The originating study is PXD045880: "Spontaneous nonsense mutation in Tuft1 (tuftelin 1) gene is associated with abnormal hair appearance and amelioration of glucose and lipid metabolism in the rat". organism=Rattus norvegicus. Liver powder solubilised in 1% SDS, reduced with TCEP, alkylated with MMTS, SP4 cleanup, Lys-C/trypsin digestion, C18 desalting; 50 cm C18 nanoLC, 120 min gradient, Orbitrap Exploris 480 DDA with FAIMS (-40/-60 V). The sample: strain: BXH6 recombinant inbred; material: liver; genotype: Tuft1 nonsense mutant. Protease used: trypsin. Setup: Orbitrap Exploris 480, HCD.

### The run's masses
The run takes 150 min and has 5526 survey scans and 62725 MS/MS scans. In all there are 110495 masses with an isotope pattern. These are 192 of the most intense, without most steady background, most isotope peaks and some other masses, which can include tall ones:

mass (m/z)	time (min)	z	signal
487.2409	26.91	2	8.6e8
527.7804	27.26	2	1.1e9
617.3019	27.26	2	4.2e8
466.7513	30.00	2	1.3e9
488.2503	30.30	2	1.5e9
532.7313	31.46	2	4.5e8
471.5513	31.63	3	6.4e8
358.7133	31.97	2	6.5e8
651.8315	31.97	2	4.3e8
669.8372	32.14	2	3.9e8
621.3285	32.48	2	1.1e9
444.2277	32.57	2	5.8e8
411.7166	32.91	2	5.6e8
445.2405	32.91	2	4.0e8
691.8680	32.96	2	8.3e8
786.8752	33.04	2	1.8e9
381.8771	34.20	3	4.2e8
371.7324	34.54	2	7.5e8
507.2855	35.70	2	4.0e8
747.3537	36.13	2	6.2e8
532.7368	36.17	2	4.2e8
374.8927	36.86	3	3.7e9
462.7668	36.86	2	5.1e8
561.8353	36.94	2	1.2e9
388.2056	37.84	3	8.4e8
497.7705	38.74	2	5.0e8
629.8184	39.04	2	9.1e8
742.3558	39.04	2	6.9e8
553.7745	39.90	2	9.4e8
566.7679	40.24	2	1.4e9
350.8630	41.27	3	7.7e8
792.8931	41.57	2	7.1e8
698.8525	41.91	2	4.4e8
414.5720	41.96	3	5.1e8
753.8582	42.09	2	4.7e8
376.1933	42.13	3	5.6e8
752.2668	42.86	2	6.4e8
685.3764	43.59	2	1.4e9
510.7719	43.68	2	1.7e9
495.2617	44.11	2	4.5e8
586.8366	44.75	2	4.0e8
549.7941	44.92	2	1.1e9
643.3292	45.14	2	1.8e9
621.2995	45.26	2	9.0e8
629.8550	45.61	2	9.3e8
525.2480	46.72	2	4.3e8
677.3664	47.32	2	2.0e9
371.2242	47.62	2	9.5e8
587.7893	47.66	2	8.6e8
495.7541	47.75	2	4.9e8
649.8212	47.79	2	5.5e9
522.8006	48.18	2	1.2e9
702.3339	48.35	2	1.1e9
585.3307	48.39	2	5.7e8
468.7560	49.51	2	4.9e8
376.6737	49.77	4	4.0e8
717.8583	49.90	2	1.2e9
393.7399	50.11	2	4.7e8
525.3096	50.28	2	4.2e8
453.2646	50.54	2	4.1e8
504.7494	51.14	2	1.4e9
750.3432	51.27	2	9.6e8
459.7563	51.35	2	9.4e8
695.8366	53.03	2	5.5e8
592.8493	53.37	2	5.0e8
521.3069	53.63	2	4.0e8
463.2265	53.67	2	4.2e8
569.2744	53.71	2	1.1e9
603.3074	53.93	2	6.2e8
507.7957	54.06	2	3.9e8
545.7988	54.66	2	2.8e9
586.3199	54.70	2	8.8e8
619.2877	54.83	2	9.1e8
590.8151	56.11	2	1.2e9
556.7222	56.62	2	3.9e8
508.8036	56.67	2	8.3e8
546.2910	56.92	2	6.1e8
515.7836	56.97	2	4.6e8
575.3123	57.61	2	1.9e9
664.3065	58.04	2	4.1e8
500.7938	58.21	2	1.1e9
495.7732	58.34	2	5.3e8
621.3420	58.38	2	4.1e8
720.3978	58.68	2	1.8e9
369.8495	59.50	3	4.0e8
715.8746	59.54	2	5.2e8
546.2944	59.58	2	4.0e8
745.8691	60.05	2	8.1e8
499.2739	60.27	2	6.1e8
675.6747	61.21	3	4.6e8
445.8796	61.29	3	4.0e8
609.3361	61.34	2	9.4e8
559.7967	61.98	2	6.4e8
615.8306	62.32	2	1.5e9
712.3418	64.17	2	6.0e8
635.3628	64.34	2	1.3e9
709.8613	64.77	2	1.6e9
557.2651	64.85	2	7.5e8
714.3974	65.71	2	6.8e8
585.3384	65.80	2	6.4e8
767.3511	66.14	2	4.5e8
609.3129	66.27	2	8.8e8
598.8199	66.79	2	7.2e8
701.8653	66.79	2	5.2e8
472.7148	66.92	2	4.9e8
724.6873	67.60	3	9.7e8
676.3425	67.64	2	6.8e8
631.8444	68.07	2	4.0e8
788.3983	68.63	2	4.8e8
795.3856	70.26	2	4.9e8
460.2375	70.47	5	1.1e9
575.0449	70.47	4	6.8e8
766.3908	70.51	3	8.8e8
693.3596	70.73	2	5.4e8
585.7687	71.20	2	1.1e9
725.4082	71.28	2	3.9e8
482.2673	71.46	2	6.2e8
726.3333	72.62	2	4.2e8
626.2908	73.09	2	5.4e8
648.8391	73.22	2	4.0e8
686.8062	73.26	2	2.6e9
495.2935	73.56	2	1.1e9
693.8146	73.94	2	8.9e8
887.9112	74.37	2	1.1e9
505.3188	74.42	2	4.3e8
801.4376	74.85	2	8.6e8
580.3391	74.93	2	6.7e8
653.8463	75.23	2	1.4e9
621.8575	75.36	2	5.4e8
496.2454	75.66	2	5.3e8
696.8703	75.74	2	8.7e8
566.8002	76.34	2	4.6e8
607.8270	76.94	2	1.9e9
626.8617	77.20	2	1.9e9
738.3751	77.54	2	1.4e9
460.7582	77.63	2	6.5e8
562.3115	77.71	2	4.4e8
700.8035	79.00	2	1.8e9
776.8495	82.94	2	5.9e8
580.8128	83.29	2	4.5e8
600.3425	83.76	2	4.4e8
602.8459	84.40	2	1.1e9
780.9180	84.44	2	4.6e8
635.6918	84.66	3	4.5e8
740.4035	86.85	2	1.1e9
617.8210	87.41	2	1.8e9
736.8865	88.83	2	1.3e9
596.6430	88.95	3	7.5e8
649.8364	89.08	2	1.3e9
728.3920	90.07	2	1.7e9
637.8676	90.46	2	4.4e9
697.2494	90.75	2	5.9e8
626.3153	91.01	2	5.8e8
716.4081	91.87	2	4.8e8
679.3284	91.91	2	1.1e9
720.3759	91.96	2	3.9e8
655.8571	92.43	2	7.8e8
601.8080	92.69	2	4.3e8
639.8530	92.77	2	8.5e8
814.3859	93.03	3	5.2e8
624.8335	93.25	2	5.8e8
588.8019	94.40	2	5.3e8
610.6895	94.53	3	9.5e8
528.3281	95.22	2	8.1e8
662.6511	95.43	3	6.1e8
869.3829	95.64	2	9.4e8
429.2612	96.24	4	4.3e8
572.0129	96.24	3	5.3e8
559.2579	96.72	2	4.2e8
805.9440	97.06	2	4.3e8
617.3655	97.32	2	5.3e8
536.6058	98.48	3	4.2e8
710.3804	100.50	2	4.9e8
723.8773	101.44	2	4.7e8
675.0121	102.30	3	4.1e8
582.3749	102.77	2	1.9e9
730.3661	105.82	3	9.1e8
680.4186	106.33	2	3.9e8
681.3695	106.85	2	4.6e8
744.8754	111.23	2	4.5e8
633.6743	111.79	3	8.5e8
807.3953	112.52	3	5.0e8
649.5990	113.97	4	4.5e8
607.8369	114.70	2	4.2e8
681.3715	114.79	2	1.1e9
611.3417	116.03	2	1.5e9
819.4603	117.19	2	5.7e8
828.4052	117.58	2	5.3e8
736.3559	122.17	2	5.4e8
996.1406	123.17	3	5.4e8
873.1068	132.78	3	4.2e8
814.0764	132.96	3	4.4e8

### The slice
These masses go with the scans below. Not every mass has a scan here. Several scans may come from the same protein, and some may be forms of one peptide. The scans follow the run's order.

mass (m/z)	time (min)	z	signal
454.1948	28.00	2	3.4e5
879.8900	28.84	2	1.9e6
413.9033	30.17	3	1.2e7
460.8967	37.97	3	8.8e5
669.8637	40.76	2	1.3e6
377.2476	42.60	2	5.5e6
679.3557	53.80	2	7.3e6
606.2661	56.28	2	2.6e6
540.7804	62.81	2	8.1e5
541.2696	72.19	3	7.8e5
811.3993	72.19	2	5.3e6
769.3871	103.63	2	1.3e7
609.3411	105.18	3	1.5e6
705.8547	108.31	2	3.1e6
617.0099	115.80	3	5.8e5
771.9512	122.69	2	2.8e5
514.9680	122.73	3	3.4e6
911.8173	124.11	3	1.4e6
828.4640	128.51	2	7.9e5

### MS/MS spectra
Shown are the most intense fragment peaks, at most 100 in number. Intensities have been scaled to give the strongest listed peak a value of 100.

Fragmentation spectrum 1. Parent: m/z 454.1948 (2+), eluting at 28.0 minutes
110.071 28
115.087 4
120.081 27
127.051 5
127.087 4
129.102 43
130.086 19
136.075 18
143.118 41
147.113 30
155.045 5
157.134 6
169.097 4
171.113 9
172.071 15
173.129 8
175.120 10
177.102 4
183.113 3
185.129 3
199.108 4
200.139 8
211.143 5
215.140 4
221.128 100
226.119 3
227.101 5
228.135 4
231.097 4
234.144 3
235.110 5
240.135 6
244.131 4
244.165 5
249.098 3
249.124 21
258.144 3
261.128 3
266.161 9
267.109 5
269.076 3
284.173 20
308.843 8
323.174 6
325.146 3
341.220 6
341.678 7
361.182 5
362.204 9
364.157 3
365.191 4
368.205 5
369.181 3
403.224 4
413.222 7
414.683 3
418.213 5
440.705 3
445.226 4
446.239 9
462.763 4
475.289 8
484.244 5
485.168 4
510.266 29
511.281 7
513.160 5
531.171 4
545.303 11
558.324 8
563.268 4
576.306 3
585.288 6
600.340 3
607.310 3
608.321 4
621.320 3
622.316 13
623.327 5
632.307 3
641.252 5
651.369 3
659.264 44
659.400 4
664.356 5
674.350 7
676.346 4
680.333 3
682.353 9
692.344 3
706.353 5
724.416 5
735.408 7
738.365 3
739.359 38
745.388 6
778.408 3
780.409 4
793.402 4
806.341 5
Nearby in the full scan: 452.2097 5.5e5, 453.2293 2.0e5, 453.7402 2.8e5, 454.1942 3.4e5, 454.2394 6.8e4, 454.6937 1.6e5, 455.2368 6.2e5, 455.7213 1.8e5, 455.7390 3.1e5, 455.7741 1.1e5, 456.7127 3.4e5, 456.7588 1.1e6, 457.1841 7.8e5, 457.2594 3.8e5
Proposed peptide: TFC(mmts)PEHK, 99%
Peak annotations:
m/z 110.071: imm. H
m/z 120.081: imm. F
m/z 129.102: y1-H2O+
m/z 130.086: y1-NH3+
m/z 147.113: y1+
m/z 221.128: a2+
m/z 249.124: b2+
m/z 266.161: y2-H2O+
m/z 284.173: y2+
m/z 413.222: y3+
m/z 510.266: y4+
m/z 513.160: int C(mmts)PEH
m/z 641.252: y5-H2O+
m/z 659.264: y5+
m/z 806.341: y6+

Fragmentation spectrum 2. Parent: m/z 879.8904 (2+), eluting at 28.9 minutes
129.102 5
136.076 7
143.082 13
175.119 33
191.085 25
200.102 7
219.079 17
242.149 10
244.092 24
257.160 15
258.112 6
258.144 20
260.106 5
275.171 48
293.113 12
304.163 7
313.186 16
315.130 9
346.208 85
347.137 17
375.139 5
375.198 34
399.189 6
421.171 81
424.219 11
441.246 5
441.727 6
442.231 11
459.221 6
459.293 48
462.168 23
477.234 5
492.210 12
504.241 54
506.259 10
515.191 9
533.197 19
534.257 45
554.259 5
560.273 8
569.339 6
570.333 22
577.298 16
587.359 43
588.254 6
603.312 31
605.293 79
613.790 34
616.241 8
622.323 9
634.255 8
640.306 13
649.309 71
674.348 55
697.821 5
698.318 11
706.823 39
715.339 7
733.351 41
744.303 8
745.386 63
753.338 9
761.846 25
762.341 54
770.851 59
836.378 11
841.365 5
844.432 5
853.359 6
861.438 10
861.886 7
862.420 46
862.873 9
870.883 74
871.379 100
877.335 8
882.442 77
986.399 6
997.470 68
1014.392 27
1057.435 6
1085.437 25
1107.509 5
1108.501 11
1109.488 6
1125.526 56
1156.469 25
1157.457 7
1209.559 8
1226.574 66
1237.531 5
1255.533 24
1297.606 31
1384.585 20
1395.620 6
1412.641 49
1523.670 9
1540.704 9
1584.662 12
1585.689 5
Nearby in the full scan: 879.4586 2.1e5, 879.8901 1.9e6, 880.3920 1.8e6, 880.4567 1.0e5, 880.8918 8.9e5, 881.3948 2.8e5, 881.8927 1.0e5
Proposed peptide: SMQDATQDHAAVEAER, 99%
Peak annotations:
m/z 143.082: int AA
m/z 175.119: y1+
m/z 191.085: a2+
m/z 219.079: b2+
m/z 242.149: int AAV
m/z 244.092: int QD
m/z 260.106: int MQ
m/z 304.163: y2+
m/z 315.130: int QDA
m/z 347.137: b3+
m/z 375.198: y3+
m/z 441.727: y8++
m/z 462.168: b4+
m/z 504.241: y4+
m/z 515.191: b5-H2O+
m/z 533.197: b5+
m/z 554.259: y10-H2O++
m/z 603.312: y5+
m/z 613.790: y11++
m/z 616.241: b6-H2O+
m/z 634.255: b6+
m/z 640.306: y12-H2O++
m/z 649.309: y12++
m/z 674.348: y6+
m/z 697.821: y13-H2O++
m/z 698.318: y13-NH3++
m/z 706.823: y13++
m/z 744.303: b7-H2O+
m/z 745.386: y7+
m/z 761.846: y14-H2O++
m/z 762.341: y14-NH3++
m/z 770.851: y14++
m/z 836.378: y15++
m/z 870.883: prec-H2O++
m/z 871.379: prec-NH3++
m/z 877.335: b8+
m/z 882.442: y8+
m/z 986.399: a9+
m/z 997.470: y9+
m/z 1014.392: b9+
m/z 1057.435: a10+
m/z 1085.437: b10+
m/z 1107.509: y10-H2O+
m/z 1108.501: y10-NH3+
m/z 1125.526: y10+
m/z 1156.469: b11+
m/z 1209.559: y11-NH3+
m/z 1226.574: y11+
m/z 1237.531: b12-H2O+
m/z 1255.533: b12+
m/z 1297.606: y12+
m/z 1384.585: b13+
m/z 1395.620: y13-NH3+
m/z 1412.641: y13+
m/z 1523.670: y14-NH3+
m/z 1540.704: y14+
m/z 1584.662: b15+

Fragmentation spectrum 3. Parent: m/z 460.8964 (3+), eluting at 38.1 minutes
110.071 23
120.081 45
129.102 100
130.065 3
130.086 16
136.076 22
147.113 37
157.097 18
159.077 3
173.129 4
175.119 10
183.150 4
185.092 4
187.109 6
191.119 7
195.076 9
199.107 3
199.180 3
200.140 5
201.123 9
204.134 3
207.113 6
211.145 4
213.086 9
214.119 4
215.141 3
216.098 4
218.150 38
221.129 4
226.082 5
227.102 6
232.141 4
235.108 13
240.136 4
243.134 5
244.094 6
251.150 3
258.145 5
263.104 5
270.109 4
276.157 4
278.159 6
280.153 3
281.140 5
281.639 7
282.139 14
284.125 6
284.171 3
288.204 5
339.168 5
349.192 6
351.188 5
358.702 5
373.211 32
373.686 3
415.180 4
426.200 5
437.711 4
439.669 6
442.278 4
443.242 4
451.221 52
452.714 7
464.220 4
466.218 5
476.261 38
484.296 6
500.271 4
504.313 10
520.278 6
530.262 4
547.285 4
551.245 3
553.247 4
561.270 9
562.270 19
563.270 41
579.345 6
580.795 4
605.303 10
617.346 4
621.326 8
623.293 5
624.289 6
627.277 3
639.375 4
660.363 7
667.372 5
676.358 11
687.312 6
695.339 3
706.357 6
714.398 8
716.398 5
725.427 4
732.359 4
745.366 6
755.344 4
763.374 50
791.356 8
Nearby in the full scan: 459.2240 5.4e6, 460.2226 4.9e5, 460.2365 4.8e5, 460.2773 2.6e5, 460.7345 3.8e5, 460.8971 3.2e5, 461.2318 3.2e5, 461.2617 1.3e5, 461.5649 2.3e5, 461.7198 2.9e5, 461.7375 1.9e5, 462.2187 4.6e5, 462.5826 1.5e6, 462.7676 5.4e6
Proposed peptide: IKEEMETFPEK, 99%
Peak annotations:
m/z 120.081: imm. F
m/z 129.102: y1-H2O+
m/z 130.086: y1-NH3+
m/z 147.113: y1+
m/z 187.109: y3++
m/z 258.145: y2-H2O+
m/z 276.157: y2+
m/z 373.211: y3+
m/z 500.271: b4+
m/z 520.278: y4+
m/z 621.326: y5+
m/z 732.359: y6-H2O+

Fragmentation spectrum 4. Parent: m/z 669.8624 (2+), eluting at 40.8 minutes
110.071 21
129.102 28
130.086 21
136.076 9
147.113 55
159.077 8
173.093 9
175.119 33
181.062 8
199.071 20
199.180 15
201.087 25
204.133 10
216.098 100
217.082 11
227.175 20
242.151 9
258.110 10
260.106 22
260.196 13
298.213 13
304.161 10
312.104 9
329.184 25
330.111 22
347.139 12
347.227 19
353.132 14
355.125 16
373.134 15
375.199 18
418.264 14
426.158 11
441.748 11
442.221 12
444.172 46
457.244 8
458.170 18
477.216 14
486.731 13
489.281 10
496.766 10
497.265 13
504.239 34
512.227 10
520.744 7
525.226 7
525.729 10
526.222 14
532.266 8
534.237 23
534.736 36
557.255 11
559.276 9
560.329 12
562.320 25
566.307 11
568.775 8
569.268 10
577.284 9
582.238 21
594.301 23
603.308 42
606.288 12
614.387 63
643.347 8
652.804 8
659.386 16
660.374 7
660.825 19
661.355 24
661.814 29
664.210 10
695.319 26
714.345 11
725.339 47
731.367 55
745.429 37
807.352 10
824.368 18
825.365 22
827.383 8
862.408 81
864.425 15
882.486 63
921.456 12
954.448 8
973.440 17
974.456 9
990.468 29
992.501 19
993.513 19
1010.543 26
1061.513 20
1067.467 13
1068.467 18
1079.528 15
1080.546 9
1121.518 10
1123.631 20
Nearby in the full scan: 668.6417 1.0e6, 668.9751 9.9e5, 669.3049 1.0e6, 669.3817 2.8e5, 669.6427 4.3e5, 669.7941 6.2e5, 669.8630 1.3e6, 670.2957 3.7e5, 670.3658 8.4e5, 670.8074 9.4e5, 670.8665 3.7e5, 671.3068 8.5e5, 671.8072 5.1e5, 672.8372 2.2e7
Proposed peptide: SQLQHMPVASIK, 99%
Peak annotations:
m/z 110.071: imm. H
m/z 129.102: y1-H2O+
m/z 130.086: y1-NH3+
m/z 147.113: y1+
m/z 199.071: b2-NH3+
m/z 216.098: b2+
m/z 260.196: y2+
m/z 329.184: b3+
m/z 347.227: y3+
m/z 418.264: y4+
m/z 441.748: y8++
m/z 457.244: b4+
m/z 496.766: y9-H2O++
m/z 497.265: y9-NH3++
m/z 562.320: y10++
m/z 566.307: a5+
m/z 577.284: b5-NH3+
m/z 594.301: b5+
m/z 614.387: y6+
m/z 661.355: prec-NH3++
m/z 725.339: b6+
m/z 745.429: y7+
m/z 882.486: y8+
m/z 921.456: b8+
m/z 992.501: b9+
m/z 993.513: y9-NH3+
m/z 1010.543: y9+
m/z 1061.513: b10-H2O+
m/z 1079.528: b10+
m/z 1123.631: y10+
Another precursor seems to contribute: ESMQMQVEAER (2+), giving y1+ 175.119, b2+ 217.082, y2+ 304.161, y3+ 375.199, y4+ 504.239, y5+ 603.308, y6+ 731.367, y7+ 862.408, y8+ 990.468

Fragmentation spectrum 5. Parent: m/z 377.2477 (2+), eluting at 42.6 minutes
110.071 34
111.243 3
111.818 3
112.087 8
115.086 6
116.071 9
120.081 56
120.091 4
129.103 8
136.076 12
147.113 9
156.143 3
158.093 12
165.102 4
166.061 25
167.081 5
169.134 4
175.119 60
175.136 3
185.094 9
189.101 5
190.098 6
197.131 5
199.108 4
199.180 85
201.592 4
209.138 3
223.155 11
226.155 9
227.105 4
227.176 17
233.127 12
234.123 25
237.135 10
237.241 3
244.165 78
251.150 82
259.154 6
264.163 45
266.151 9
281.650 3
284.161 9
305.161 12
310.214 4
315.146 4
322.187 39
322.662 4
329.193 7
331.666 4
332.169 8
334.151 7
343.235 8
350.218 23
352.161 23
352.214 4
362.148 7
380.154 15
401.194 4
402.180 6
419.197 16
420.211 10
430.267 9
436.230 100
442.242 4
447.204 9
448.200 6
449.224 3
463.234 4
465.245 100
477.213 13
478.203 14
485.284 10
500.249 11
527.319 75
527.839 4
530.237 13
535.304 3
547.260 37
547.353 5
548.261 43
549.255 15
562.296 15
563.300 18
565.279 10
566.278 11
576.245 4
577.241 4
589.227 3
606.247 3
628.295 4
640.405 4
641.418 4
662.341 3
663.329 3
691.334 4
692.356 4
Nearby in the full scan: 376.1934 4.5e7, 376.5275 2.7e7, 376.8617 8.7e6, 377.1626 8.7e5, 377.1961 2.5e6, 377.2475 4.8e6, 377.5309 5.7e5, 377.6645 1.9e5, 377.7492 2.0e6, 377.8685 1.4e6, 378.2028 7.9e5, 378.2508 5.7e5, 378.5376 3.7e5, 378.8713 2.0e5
Proposed peptide: ILPSVPK, 99%
Peak annotations:
m/z 129.103: y1-H2O+
m/z 147.113: y1+
m/z 199.180: a2+
m/z 226.155: y2-H2O+
m/z 227.176: b2+
m/z 244.165: y2+
m/z 264.163: y5++
m/z 266.151: int PSV-H2O
m/z 284.161: int PSV
m/z 343.235: y3+
m/z 430.267: y4+
m/z 527.319: y5+
m/z 640.405: y6+
Another precursor seems to contribute: LHVDPENFR (3+), giving y1+ 175.119, b2+ 251.150, y2+ 322.187, b3+ 350.218, y3+ 436.230, b4+ 465.245, b5+ 562.296

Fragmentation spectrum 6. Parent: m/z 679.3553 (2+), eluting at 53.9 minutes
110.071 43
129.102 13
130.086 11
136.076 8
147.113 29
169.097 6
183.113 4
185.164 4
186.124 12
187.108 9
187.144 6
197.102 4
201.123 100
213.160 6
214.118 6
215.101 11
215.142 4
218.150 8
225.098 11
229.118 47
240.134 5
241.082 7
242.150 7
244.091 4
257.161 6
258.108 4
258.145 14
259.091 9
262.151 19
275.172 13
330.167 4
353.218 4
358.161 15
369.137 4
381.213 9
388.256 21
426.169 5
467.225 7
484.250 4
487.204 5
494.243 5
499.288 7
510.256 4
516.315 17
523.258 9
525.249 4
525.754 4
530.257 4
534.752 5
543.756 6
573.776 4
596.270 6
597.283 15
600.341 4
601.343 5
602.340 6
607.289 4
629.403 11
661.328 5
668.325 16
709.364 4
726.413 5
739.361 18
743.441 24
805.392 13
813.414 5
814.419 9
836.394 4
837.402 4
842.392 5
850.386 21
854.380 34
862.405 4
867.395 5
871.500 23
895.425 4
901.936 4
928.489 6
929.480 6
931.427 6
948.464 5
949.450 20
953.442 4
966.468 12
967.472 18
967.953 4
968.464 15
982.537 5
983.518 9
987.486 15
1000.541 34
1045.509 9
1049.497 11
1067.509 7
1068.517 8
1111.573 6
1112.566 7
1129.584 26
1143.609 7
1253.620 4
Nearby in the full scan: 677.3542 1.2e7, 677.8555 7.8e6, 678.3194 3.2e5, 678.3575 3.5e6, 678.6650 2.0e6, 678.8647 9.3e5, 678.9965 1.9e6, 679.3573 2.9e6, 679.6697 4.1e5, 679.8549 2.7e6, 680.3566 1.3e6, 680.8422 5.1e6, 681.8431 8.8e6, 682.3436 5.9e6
Proposed peptide: DLEEQNLQLQK, 99%
Peak annotations:
m/z 129.102: y1-H2O+
m/z 130.086: y1-NH3+
m/z 147.113: y1+
m/z 201.123: a2+
m/z 229.118: b2+
m/z 241.082: int EE-H2O
m/z 242.150: int LQ
m/z 257.161: y2-H2O+
m/z 258.108: int EQ
m/z 258.145: y2-NH3+
m/z 259.091: int EE
m/z 275.172: y2+
m/z 330.167: a3+
m/z 358.161: b3+
m/z 388.256: y3+
m/z 484.250: int QNLQ
m/z 487.204: b4+
m/z 499.288: y4-NH3+
m/z 516.315: y4+
m/z 629.403: y5+
m/z 726.413: y6-NH3+
m/z 743.441: y6+
m/z 842.392: b7+
m/z 871.500: y7+
m/z 982.537: y8-H2O+
m/z 983.518: y8-NH3+
m/z 1000.541: y8+
m/z 1111.573: y9-H2O+
m/z 1112.566: y9-NH3+
m/z 1129.584: y9+

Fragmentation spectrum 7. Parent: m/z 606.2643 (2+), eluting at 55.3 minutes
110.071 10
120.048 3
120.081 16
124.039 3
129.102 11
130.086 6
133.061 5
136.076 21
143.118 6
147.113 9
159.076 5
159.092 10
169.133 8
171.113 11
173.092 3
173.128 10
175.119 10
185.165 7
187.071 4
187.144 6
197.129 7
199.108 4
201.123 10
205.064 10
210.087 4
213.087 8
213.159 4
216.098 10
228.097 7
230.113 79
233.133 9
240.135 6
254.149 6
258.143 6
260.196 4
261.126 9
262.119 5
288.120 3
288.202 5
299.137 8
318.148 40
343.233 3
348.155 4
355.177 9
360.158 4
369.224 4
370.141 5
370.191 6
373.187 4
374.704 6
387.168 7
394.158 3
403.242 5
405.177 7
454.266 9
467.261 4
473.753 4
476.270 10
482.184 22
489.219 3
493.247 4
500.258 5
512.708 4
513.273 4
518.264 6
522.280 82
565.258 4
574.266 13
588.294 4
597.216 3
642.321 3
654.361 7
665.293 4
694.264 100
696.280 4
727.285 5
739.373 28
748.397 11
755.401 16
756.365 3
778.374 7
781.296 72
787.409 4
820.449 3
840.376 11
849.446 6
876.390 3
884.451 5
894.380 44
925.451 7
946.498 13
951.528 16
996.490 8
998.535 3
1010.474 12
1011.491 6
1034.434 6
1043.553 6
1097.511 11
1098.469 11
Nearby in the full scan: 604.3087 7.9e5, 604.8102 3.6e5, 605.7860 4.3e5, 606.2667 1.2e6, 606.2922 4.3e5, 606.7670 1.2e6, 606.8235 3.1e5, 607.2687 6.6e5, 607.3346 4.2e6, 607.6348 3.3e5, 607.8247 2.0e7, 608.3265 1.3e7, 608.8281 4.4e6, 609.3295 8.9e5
Proposed peptide: LGM(ox)LSPDGTC(mmts)R, 99%
Peak annotations:
m/z 143.118: a2+
m/z 171.113: b2+
m/z 175.119: y1+
m/z 254.149: b3-CH4SO+
m/z 318.148: b3+
m/z 405.177: int GM(ox)LS
m/z 454.266: b5-CH4SO+
m/z 482.184: y4+
m/z 500.258: b5-H2O+
m/z 518.264: b5+
m/z 574.266: prec-CH4SO++
m/z 597.216: y5+
m/z 694.264: y6+
m/z 781.296: y7+
m/z 894.380: y8+
m/z 1034.434: y10-CH4SO+

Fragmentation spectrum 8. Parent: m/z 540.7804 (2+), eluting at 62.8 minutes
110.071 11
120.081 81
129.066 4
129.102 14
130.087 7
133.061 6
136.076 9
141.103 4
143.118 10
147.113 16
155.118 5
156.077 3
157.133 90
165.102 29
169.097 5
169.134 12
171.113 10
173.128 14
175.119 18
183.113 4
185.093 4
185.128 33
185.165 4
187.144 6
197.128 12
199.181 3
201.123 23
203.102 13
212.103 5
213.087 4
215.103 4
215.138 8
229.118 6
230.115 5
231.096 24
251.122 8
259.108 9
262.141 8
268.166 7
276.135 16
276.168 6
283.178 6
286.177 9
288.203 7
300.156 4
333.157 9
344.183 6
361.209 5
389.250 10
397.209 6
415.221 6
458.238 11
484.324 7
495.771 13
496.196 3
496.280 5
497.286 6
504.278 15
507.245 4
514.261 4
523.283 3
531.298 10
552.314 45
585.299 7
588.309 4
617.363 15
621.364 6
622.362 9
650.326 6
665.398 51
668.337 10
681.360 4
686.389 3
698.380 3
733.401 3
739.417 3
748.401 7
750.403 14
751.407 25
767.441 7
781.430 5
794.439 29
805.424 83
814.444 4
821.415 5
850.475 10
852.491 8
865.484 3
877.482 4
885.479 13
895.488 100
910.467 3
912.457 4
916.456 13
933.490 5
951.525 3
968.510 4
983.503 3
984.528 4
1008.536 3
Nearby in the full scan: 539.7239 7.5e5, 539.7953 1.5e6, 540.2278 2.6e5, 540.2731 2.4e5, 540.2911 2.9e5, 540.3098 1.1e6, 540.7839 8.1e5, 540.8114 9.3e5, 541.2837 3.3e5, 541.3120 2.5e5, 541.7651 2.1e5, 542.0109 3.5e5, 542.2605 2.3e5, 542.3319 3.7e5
Proposed peptide: FQGMISELR, 99%
Peak annotations:
m/z 120.081: imm. F
m/z 175.119: y1+
m/z 259.108: b2-NH3+
m/z 276.135: b2+
m/z 288.203: y2+
m/z 333.157: b3+
m/z 458.238: y8-H2O++
m/z 504.278: y4+
m/z 617.363: y5+
m/z 748.401: y6+
m/z 805.424: y7+
m/z 916.456: y8-NH3+
m/z 933.490: y8+

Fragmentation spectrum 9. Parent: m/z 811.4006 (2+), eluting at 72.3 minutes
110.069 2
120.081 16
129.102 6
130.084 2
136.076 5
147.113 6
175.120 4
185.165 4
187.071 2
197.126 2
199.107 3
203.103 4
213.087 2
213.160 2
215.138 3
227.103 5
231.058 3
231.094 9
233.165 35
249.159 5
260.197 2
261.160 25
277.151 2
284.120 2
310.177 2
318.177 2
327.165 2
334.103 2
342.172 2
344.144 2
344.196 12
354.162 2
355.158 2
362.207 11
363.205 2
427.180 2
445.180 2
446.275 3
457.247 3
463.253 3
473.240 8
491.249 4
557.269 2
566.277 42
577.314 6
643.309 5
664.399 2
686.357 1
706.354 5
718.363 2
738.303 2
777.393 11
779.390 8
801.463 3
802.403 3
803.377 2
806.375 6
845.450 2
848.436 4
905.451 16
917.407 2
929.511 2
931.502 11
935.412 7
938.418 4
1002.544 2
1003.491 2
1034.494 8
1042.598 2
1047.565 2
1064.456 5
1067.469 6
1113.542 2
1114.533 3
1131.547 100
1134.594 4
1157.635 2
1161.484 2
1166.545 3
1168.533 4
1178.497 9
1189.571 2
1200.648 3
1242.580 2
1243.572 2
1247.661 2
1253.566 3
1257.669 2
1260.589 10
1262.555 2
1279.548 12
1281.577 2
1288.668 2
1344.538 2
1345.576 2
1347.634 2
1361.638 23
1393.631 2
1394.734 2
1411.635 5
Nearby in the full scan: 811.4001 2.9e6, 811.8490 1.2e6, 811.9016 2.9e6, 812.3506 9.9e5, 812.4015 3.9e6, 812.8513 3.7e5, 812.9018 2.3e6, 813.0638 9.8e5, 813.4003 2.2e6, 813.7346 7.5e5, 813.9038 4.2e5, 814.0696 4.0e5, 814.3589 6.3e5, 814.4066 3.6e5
Proposed peptide: FITEPEGAAEMGTLR, 99%
Peak annotations:
m/z 120.081: imm. F
m/z 175.120: y1+
m/z 199.107: int EP-CO
m/z 215.138: int IT
m/z 227.103: int EP
m/z 233.165: a2+
m/z 261.160: b2+
m/z 344.196: b3-H2O+
m/z 355.158: int PEGA
m/z 362.207: b3+
m/z 446.275: y4+
m/z 463.253: a4+
m/z 473.240: b4-H2O+
m/z 491.249: b4+
m/z 557.269: y11-H2O++
m/z 566.277: y11++
m/z 577.314: y5+
m/z 706.354: y6+
m/z 777.393: y7+
m/z 848.436: y8+
m/z 905.451: y9+
m/z 1034.494: y10+
m/z 1113.542: y11-H2O+
m/z 1131.547: y11+
m/z 1242.580: y12-H2O+
m/z 1243.572: y12-NH3+
m/z 1260.589: y12+
m/z 1361.638: y13+
Another precursor seems to contribute: GEM(ox)MDLQHGSLFLK (2+), giving y1+ 147.113, b2+ 187.071, y2+ 260.197, y6+ 664.399, y7+ 801.463, y9+ 1042.598, y10+ 1157.635, y11+ 1288.668

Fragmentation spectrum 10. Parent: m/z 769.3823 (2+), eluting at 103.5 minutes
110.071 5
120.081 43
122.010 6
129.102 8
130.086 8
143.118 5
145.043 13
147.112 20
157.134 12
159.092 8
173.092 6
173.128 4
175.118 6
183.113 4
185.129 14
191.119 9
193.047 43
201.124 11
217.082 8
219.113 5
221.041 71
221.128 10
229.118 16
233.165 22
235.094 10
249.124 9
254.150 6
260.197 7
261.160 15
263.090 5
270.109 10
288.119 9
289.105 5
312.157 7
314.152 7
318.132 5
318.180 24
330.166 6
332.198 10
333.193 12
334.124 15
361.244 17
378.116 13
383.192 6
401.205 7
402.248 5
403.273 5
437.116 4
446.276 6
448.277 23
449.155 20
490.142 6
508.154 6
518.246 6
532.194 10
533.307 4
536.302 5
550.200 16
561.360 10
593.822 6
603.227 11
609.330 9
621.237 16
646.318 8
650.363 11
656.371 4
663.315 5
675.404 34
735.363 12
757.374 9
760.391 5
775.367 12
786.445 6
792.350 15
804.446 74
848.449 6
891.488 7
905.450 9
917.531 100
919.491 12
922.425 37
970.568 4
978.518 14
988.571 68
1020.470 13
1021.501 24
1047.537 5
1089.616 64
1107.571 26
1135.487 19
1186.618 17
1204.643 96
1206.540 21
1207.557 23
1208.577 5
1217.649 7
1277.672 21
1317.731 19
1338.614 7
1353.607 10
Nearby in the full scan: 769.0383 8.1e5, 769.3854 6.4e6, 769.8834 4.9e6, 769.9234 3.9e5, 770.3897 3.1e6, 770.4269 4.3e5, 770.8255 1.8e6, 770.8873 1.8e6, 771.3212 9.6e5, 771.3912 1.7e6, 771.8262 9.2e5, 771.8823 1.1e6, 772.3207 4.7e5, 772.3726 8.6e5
Proposed peptide: AC(mmts)IDTALENLSTLK, 99%
Peak annotations:
m/z 129.102: y1-H2O+
m/z 130.086: y1-NH3+
m/z 147.112: y1+
m/z 157.134: int AL-CO
m/z 173.092: int TA
m/z 185.129: int AL
m/z 193.047: a2+
m/z 217.082: int DT
m/z 221.041: b2+
m/z 229.118: int ID
m/z 235.094: int C(mmts)I-CO
m/z 260.197: y2+
m/z 263.090: int C(mmts)I
m/z 270.109: int DTA-H2O
m/z 288.119: int DTA
m/z 312.157: int IDT-H2O
m/z 330.166: int IDT
m/z 334.124: b3+
m/z 361.244: y3+
m/z 378.116: int C(mmts)ID
m/z 401.205: int IDTA
m/z 448.277: y4+
m/z 449.155: b4+
m/z 532.194: b5-H2O+
m/z 536.302: y10-H2O++
m/z 550.200: b5+
m/z 561.360: y5+
m/z 593.822: y11-H2O++
m/z 603.227: b6-H2O+
m/z 621.237: b6+
m/z 650.363: y12-H2O++
m/z 675.404: y6+
m/z 804.446: y7+
m/z 917.531: y8+
m/z 988.571: y9+
m/z 1089.616: y10+
m/z 1204.643: y11+
m/z 1317.731: y12+
Another precursor seems to contribute: VTMWVFEEDIGGR (2+), giving y1+ 175.118, b2+ 201.124, y4+ 402.248, b4+ 518.246, y6+ 646.318, y8+ 922.425, y9+ 1021.501, y11+ 1338.614

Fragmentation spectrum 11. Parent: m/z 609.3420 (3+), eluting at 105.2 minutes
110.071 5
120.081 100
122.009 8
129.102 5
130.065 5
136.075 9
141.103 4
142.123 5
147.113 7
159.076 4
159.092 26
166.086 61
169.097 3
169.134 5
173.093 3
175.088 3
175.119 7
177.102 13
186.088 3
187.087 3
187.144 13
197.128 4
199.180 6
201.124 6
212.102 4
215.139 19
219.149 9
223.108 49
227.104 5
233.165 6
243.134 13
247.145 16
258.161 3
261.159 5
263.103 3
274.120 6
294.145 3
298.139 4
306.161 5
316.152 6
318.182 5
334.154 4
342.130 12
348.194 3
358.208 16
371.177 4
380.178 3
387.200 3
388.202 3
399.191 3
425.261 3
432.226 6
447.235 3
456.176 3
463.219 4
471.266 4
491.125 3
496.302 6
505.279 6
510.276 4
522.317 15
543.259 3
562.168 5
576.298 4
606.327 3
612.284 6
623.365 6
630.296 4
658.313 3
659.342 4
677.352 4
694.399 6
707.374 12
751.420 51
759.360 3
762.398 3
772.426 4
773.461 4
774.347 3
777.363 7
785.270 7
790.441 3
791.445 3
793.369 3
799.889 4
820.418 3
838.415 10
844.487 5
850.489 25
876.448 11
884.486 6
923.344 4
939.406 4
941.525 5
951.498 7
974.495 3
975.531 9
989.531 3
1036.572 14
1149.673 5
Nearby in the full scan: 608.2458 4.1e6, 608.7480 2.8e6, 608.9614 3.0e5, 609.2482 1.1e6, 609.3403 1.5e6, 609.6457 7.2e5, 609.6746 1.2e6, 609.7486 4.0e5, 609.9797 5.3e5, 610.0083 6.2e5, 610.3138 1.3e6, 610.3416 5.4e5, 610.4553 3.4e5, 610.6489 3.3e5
Proposed peptide: LTDSLFLWVGATPHLR, 99%
Peak annotations:
m/z 110.071: imm. H
m/z 120.081: imm. F
m/z 159.092: imm. W
m/z 175.119: y1+
m/z 187.144: a2+
m/z 197.128: b2-H2O+
m/z 215.139: b2+
m/z 298.139: int DSL-H2O
m/z 316.152: int DSL
m/z 348.194: int SLF
m/z 399.191: b4-H2O+
m/z 425.261: y3+
m/z 463.219: int DSLF
m/z 510.276: y9-NH3++
m/z 522.317: y4+
m/z 623.365: y5+
m/z 659.342: b6-H2O+
m/z 677.352: b6+
m/z 694.399: y6+
m/z 751.420: y7+
m/z 772.426: b7-H2O+
m/z 790.441: b7+
m/z 791.445: b7+ M+1
m/z 850.489: y8+
m/z 1036.572: y9+

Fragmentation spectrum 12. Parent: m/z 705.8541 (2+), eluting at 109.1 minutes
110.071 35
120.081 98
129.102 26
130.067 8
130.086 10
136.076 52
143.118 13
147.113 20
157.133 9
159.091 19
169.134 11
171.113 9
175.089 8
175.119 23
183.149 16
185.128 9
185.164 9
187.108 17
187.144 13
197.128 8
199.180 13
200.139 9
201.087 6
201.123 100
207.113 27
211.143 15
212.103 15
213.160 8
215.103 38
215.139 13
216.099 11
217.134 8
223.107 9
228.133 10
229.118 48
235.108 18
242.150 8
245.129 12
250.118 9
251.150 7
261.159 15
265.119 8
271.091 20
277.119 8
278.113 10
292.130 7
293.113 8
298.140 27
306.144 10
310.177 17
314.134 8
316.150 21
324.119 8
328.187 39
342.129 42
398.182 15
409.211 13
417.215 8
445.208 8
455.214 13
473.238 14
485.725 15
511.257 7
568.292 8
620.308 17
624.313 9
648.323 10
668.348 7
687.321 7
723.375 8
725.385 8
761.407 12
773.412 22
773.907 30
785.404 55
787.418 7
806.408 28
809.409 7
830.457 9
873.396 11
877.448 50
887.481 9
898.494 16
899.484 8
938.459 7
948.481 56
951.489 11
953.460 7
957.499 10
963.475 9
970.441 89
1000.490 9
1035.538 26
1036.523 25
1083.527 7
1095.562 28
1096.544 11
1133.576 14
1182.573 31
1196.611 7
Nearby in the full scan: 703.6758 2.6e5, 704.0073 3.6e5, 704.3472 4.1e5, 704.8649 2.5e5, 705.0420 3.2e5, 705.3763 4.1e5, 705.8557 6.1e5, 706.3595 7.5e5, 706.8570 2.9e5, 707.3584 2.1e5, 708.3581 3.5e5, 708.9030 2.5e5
Proposed peptide: DLSFAAVSFYYK, 99%
Peak annotations:
m/z 120.081: imm. F
m/z 129.102: y1-H2O+
m/z 130.086: y1-NH3+
m/z 136.076: imm. Y
m/z 147.113: y1+
m/z 201.123: a2+
m/z 229.118: b2+
m/z 242.150: int AAV
m/z 298.140: b3-H2O+
m/z 306.144: int SFA
m/z 310.177: y2+
m/z 316.150: b3+
m/z 445.208: b4-H2O+
m/z 473.238: y3+
m/z 620.308: y4+
m/z 806.408: y6+
m/z 877.448: y7+
m/z 938.459: b9+
m/z 948.481: y8+
m/z 1083.527: b10-H2O+
m/z 1095.562: y9+
m/z 1182.573: y10+

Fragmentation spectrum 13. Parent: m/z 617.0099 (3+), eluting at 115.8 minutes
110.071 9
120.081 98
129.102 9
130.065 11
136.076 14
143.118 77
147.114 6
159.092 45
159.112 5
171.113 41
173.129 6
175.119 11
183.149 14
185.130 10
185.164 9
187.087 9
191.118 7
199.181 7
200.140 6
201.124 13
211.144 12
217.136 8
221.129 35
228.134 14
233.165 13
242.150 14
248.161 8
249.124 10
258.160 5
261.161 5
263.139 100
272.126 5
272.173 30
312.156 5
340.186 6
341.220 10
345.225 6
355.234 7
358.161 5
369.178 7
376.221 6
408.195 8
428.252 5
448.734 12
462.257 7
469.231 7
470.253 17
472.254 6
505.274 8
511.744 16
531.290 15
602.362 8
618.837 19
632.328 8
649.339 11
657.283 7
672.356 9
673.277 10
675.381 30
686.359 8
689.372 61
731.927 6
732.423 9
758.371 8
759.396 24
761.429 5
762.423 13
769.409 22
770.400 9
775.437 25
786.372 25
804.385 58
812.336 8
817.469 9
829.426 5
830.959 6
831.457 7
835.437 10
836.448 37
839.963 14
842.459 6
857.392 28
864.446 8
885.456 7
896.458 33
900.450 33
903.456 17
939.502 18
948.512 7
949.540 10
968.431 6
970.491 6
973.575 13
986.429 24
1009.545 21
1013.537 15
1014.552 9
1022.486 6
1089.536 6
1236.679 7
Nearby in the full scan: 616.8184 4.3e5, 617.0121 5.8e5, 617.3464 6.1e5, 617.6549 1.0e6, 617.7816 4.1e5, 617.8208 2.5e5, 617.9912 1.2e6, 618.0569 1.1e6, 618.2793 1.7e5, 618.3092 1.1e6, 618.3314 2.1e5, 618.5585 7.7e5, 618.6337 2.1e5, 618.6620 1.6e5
Proposed peptide: GLESIINIIHSSLAEPR, 99%
Peak annotations:
m/z 110.071: imm. H
m/z 143.118: a2+
m/z 171.113: b2+
m/z 175.119: y1+
m/z 272.173: y2+
m/z 341.220: int IIN
m/z 369.178: b4-H2O+
m/z 428.252: int SIIN
m/z 448.734: y8++
m/z 472.254: y4+
m/z 505.274: y9++
m/z 618.837: y11++
m/z 672.356: y6+
m/z 675.381: y12++
m/z 731.927: y13++
m/z 732.423: y13++ M+1
m/z 759.396: y7+
m/z 775.437: y14++
m/z 830.959: y15-H2O++
m/z 831.457: y15-NH3++
m/z 839.963: y15++
m/z 896.458: y8+
m/z 1009.545: y9+
m/z 1236.679: y11+

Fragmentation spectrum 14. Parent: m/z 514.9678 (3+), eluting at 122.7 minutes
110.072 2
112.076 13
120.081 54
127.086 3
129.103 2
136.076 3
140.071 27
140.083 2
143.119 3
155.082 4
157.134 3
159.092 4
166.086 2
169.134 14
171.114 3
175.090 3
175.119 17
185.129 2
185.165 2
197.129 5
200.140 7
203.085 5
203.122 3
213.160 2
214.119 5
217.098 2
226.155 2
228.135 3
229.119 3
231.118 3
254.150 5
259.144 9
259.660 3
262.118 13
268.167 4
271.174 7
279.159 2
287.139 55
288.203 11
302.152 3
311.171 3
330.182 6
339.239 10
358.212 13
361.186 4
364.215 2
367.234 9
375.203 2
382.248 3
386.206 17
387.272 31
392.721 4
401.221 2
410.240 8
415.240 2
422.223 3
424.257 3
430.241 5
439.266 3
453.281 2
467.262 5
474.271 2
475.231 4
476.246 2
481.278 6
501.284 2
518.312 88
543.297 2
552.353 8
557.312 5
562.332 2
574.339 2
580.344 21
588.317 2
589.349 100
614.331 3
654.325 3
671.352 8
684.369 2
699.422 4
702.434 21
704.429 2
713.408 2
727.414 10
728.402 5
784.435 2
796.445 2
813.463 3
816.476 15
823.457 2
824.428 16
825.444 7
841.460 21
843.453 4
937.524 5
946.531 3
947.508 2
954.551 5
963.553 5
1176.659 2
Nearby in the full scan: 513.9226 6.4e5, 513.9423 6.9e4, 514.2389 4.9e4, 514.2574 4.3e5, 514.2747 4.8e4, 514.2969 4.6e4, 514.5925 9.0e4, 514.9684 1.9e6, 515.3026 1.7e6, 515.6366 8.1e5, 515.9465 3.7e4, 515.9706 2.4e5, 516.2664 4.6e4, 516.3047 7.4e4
Proposed peptide: LGPVGGVFNLAMVLR, 99%
Peak annotations:
m/z 120.081: imm. F
m/z 127.086: int GP-CO
m/z 143.119: a2+
m/z 155.082: int GP
m/z 157.134: int LA-CO
m/z 169.134: int PV-CO
m/z 171.114: b2+
m/z 175.090: int AM-CO
m/z 175.119: y1+
m/z 185.129: int LA
m/z 185.165: int VL-CO
m/z 197.129: int PV
m/z 200.140: int NL-CO
m/z 203.085: int AM
m/z 203.122: int MV-CO
m/z 213.160: int VL
m/z 214.119: int VGG
m/z 228.135: int NL
m/z 231.118: int MV
m/z 254.150: int GPV
m/z 259.660: y4++
m/z 262.118: int FN
m/z 268.167: b3+
m/z 271.174: y2-NH3+
m/z 288.203: y2+
m/z 302.152: int AMV
m/z 311.171: int GPVG
m/z 339.239: a4+
m/z 361.186: int VFN
m/z 367.234: b4+
m/z 375.203: int FNL
m/z 387.272: y3+
m/z 410.240: int PVGGV
m/z 415.240: int LAMV
m/z 424.257: b5+
m/z 453.281: a6+
m/z 474.271: int VFNL
m/z 481.278: b6+
m/z 501.284: y4-NH3+
m/z 518.312: y4+
m/z 552.353: a7+
m/z 557.312: int PVGGVF
m/z 562.332: b7-H2O+
m/z 580.344: b7+
m/z 589.349: y5+
m/z 699.422: a8+
m/z 702.434: y6+
m/z 727.414: b8+
m/z 813.463: a9+
m/z 816.476: y7+
m/z 824.428: b9-NH3+
m/z 841.460: b9+
m/z 937.524: b10-NH3+
m/z 963.553: y8+
m/z 1176.659: y11+

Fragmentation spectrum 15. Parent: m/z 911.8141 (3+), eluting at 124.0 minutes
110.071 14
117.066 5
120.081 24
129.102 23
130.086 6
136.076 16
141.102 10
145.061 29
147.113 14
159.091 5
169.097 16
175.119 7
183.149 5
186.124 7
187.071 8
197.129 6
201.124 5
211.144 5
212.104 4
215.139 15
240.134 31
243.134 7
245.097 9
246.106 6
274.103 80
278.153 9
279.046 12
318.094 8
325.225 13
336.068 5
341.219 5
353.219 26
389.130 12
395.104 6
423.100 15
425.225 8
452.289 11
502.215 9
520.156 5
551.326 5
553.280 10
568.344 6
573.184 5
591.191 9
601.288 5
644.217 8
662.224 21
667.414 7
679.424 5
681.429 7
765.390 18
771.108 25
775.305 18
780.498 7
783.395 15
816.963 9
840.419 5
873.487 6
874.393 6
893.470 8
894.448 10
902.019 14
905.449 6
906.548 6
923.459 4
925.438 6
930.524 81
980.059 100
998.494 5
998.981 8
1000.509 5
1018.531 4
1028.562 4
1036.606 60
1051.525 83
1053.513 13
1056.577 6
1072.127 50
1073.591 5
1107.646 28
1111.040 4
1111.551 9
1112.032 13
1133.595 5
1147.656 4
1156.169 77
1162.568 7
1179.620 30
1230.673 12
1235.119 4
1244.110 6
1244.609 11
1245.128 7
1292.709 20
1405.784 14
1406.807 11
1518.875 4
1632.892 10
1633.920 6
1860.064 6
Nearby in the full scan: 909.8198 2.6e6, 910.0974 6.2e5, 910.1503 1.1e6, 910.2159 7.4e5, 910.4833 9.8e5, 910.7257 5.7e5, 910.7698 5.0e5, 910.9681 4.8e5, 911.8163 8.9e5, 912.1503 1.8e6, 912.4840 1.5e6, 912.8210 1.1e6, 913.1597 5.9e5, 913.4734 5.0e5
Proposed peptide: SGEC(mmts)PAAIVGGINLLLKPNTSVQFMK, 99%
Peak annotations:
m/z 117.066: a2+
m/z 120.081: imm. F
m/z 129.102: y1-H2O+
m/z 130.086: y1-NH3+
m/z 141.102: int PA-CO
m/z 145.061: b2+
m/z 147.113: y1+
m/z 169.097: int PA
m/z 187.071: int GE
m/z 212.104: int PN
m/z 240.134: int PAA
m/z 246.106: a3+
m/z 274.103: b3+
m/z 278.153: y2+
m/z 279.046: int EC(mmts)
m/z 318.094: int C(mmts)PA
m/z 336.068: int GEC(mmts)
m/z 341.219: int INL
m/z 353.219: int PAAI
m/z 389.130: int C(mmts)PAA
m/z 395.104: a4+
m/z 423.100: b4+
m/z 425.225: y3+
m/z 452.289: int PAAIV
m/z 520.156: b5+
m/z 553.280: y4+
m/z 573.184: b6-H2O+
m/z 591.191: b6+
m/z 644.217: b7-H2O+
m/z 662.224: b7+
m/z 775.305: b8+
m/z 816.963: y14++
m/z 840.419: y7+
m/z 873.487: y15++
m/z 874.393: b9+
m/z 902.019: y16++
m/z 930.524: y17++
m/z 980.059: y18++
m/z 1036.606: y19++
m/z 1051.525: y9+
m/z 1072.127: y20++
m/z 1107.646: y21++
m/z 1147.656: y22-NH3++
m/z 1156.169: y22++
m/z 1179.620: y10+
m/z 1230.673: y23++
m/z 1292.709: y11+
m/z 1405.784: y12+
m/z 1518.875: y13+
m/z 1632.892: y14+
m/z 1860.064: y17+

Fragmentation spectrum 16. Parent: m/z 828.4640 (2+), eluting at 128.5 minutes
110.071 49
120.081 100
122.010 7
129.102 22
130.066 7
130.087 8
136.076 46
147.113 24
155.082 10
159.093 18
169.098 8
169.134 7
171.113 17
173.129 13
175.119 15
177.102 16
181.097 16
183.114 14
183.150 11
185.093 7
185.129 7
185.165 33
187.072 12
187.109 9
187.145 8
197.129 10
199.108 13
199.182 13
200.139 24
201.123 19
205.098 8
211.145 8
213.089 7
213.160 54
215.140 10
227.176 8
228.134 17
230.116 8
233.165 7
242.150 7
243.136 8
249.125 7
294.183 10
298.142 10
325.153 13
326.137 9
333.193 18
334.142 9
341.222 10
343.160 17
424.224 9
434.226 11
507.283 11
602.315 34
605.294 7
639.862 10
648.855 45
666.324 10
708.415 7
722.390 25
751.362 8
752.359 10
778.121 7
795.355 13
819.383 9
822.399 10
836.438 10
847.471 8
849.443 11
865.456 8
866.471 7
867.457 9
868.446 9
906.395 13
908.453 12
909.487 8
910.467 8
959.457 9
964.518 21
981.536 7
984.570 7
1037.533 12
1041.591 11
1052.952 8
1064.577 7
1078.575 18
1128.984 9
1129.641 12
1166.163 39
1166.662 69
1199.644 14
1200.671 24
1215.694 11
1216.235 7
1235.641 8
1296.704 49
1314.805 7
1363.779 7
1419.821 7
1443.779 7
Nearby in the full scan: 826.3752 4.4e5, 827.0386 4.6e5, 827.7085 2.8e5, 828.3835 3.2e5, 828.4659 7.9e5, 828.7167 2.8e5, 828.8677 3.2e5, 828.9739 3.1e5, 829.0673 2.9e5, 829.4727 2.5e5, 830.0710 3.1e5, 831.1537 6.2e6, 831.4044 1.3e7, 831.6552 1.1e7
Proposed peptide: VLFPGTGYLYLVWK, 99%
Peak annotations:
m/z 120.081: imm. F
m/z 129.102: y1-H2O+
m/z 130.087: y1-NH3+
m/z 136.076: imm. Y
m/z 147.113: y1+
m/z 159.093: imm. W
m/z 185.165: a2+
m/z 213.160: b2+
m/z 333.193: y2+
m/z 648.855: y11++
m/z 708.415: y5+
m/z 722.390: y12++
m/z 984.570: y7+
m/z 1041.591: y8+
m/z 1199.644: y10+
m/z 1296.704: y11+
m/z 1443.779: y12+

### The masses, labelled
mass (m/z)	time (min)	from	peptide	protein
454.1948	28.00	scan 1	TFC(mmts)PEHK	Fasn
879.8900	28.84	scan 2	SMQDATQDHAAVEAER	Cgn
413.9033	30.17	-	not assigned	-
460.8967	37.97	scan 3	IKEEMETFPEK	Psmg4
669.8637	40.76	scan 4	SQLQHMPVASIK	Rpa2
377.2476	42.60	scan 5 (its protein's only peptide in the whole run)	ILPSVPK	Ptgs1 (rests on one peptide)
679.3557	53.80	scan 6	DLEEQNLQLQK	Cgn
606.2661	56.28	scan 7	LGM(ox)LSPDGTC(mmts)R	Fasn
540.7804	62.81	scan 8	FQGMISELR	Col18a1
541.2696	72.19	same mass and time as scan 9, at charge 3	FITEPEGAAEMGTLR	Cgn
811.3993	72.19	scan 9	FITEPEGAAEMGTLR	Cgn
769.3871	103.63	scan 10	AC(mmts)IDTALENLSTLK	Fasn
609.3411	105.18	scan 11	LTDSLFLWVGATPHLR	Psmg4
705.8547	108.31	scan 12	DLSFAAVSFYYK	Fasn
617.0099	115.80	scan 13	GLESIINIIHSSLAEPR	Fasn
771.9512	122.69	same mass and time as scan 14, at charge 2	LGPVGGVFNLAMVLR	Fasn
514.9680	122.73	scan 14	LGPVGGVFNLAMVLR	Fasn
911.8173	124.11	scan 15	SGEC(mmts)PAAIVGGINLLLKPNTSVQFMK	Fasn
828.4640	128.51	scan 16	VLFPGTGYLYLVWK	Fasn

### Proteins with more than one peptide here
- Scans 1, 7, 10, 12, 13, 14, 15 and 16: 8 peptides of Fatty acid synthase (Fasn, P12785). These scans cover residues 177-213, 884-897, 1221-1234, 1873-1879, 1956-1970, 2409-2420 and 2483-2499 of its 2505 residues.
- Scans 2, 6 and 9: 3 peptides of Cingulin (Cgn, A0ABK0LBY8). These scans cover residues 17-31, 542-557 and 688-698 of its 1213 residues.
- Scans 3 and 11: 2 peptides of Psmg4 protein (Psmg4, B2RZB8). These scans cover residues 31-46 and 110-120 of its 121 residues.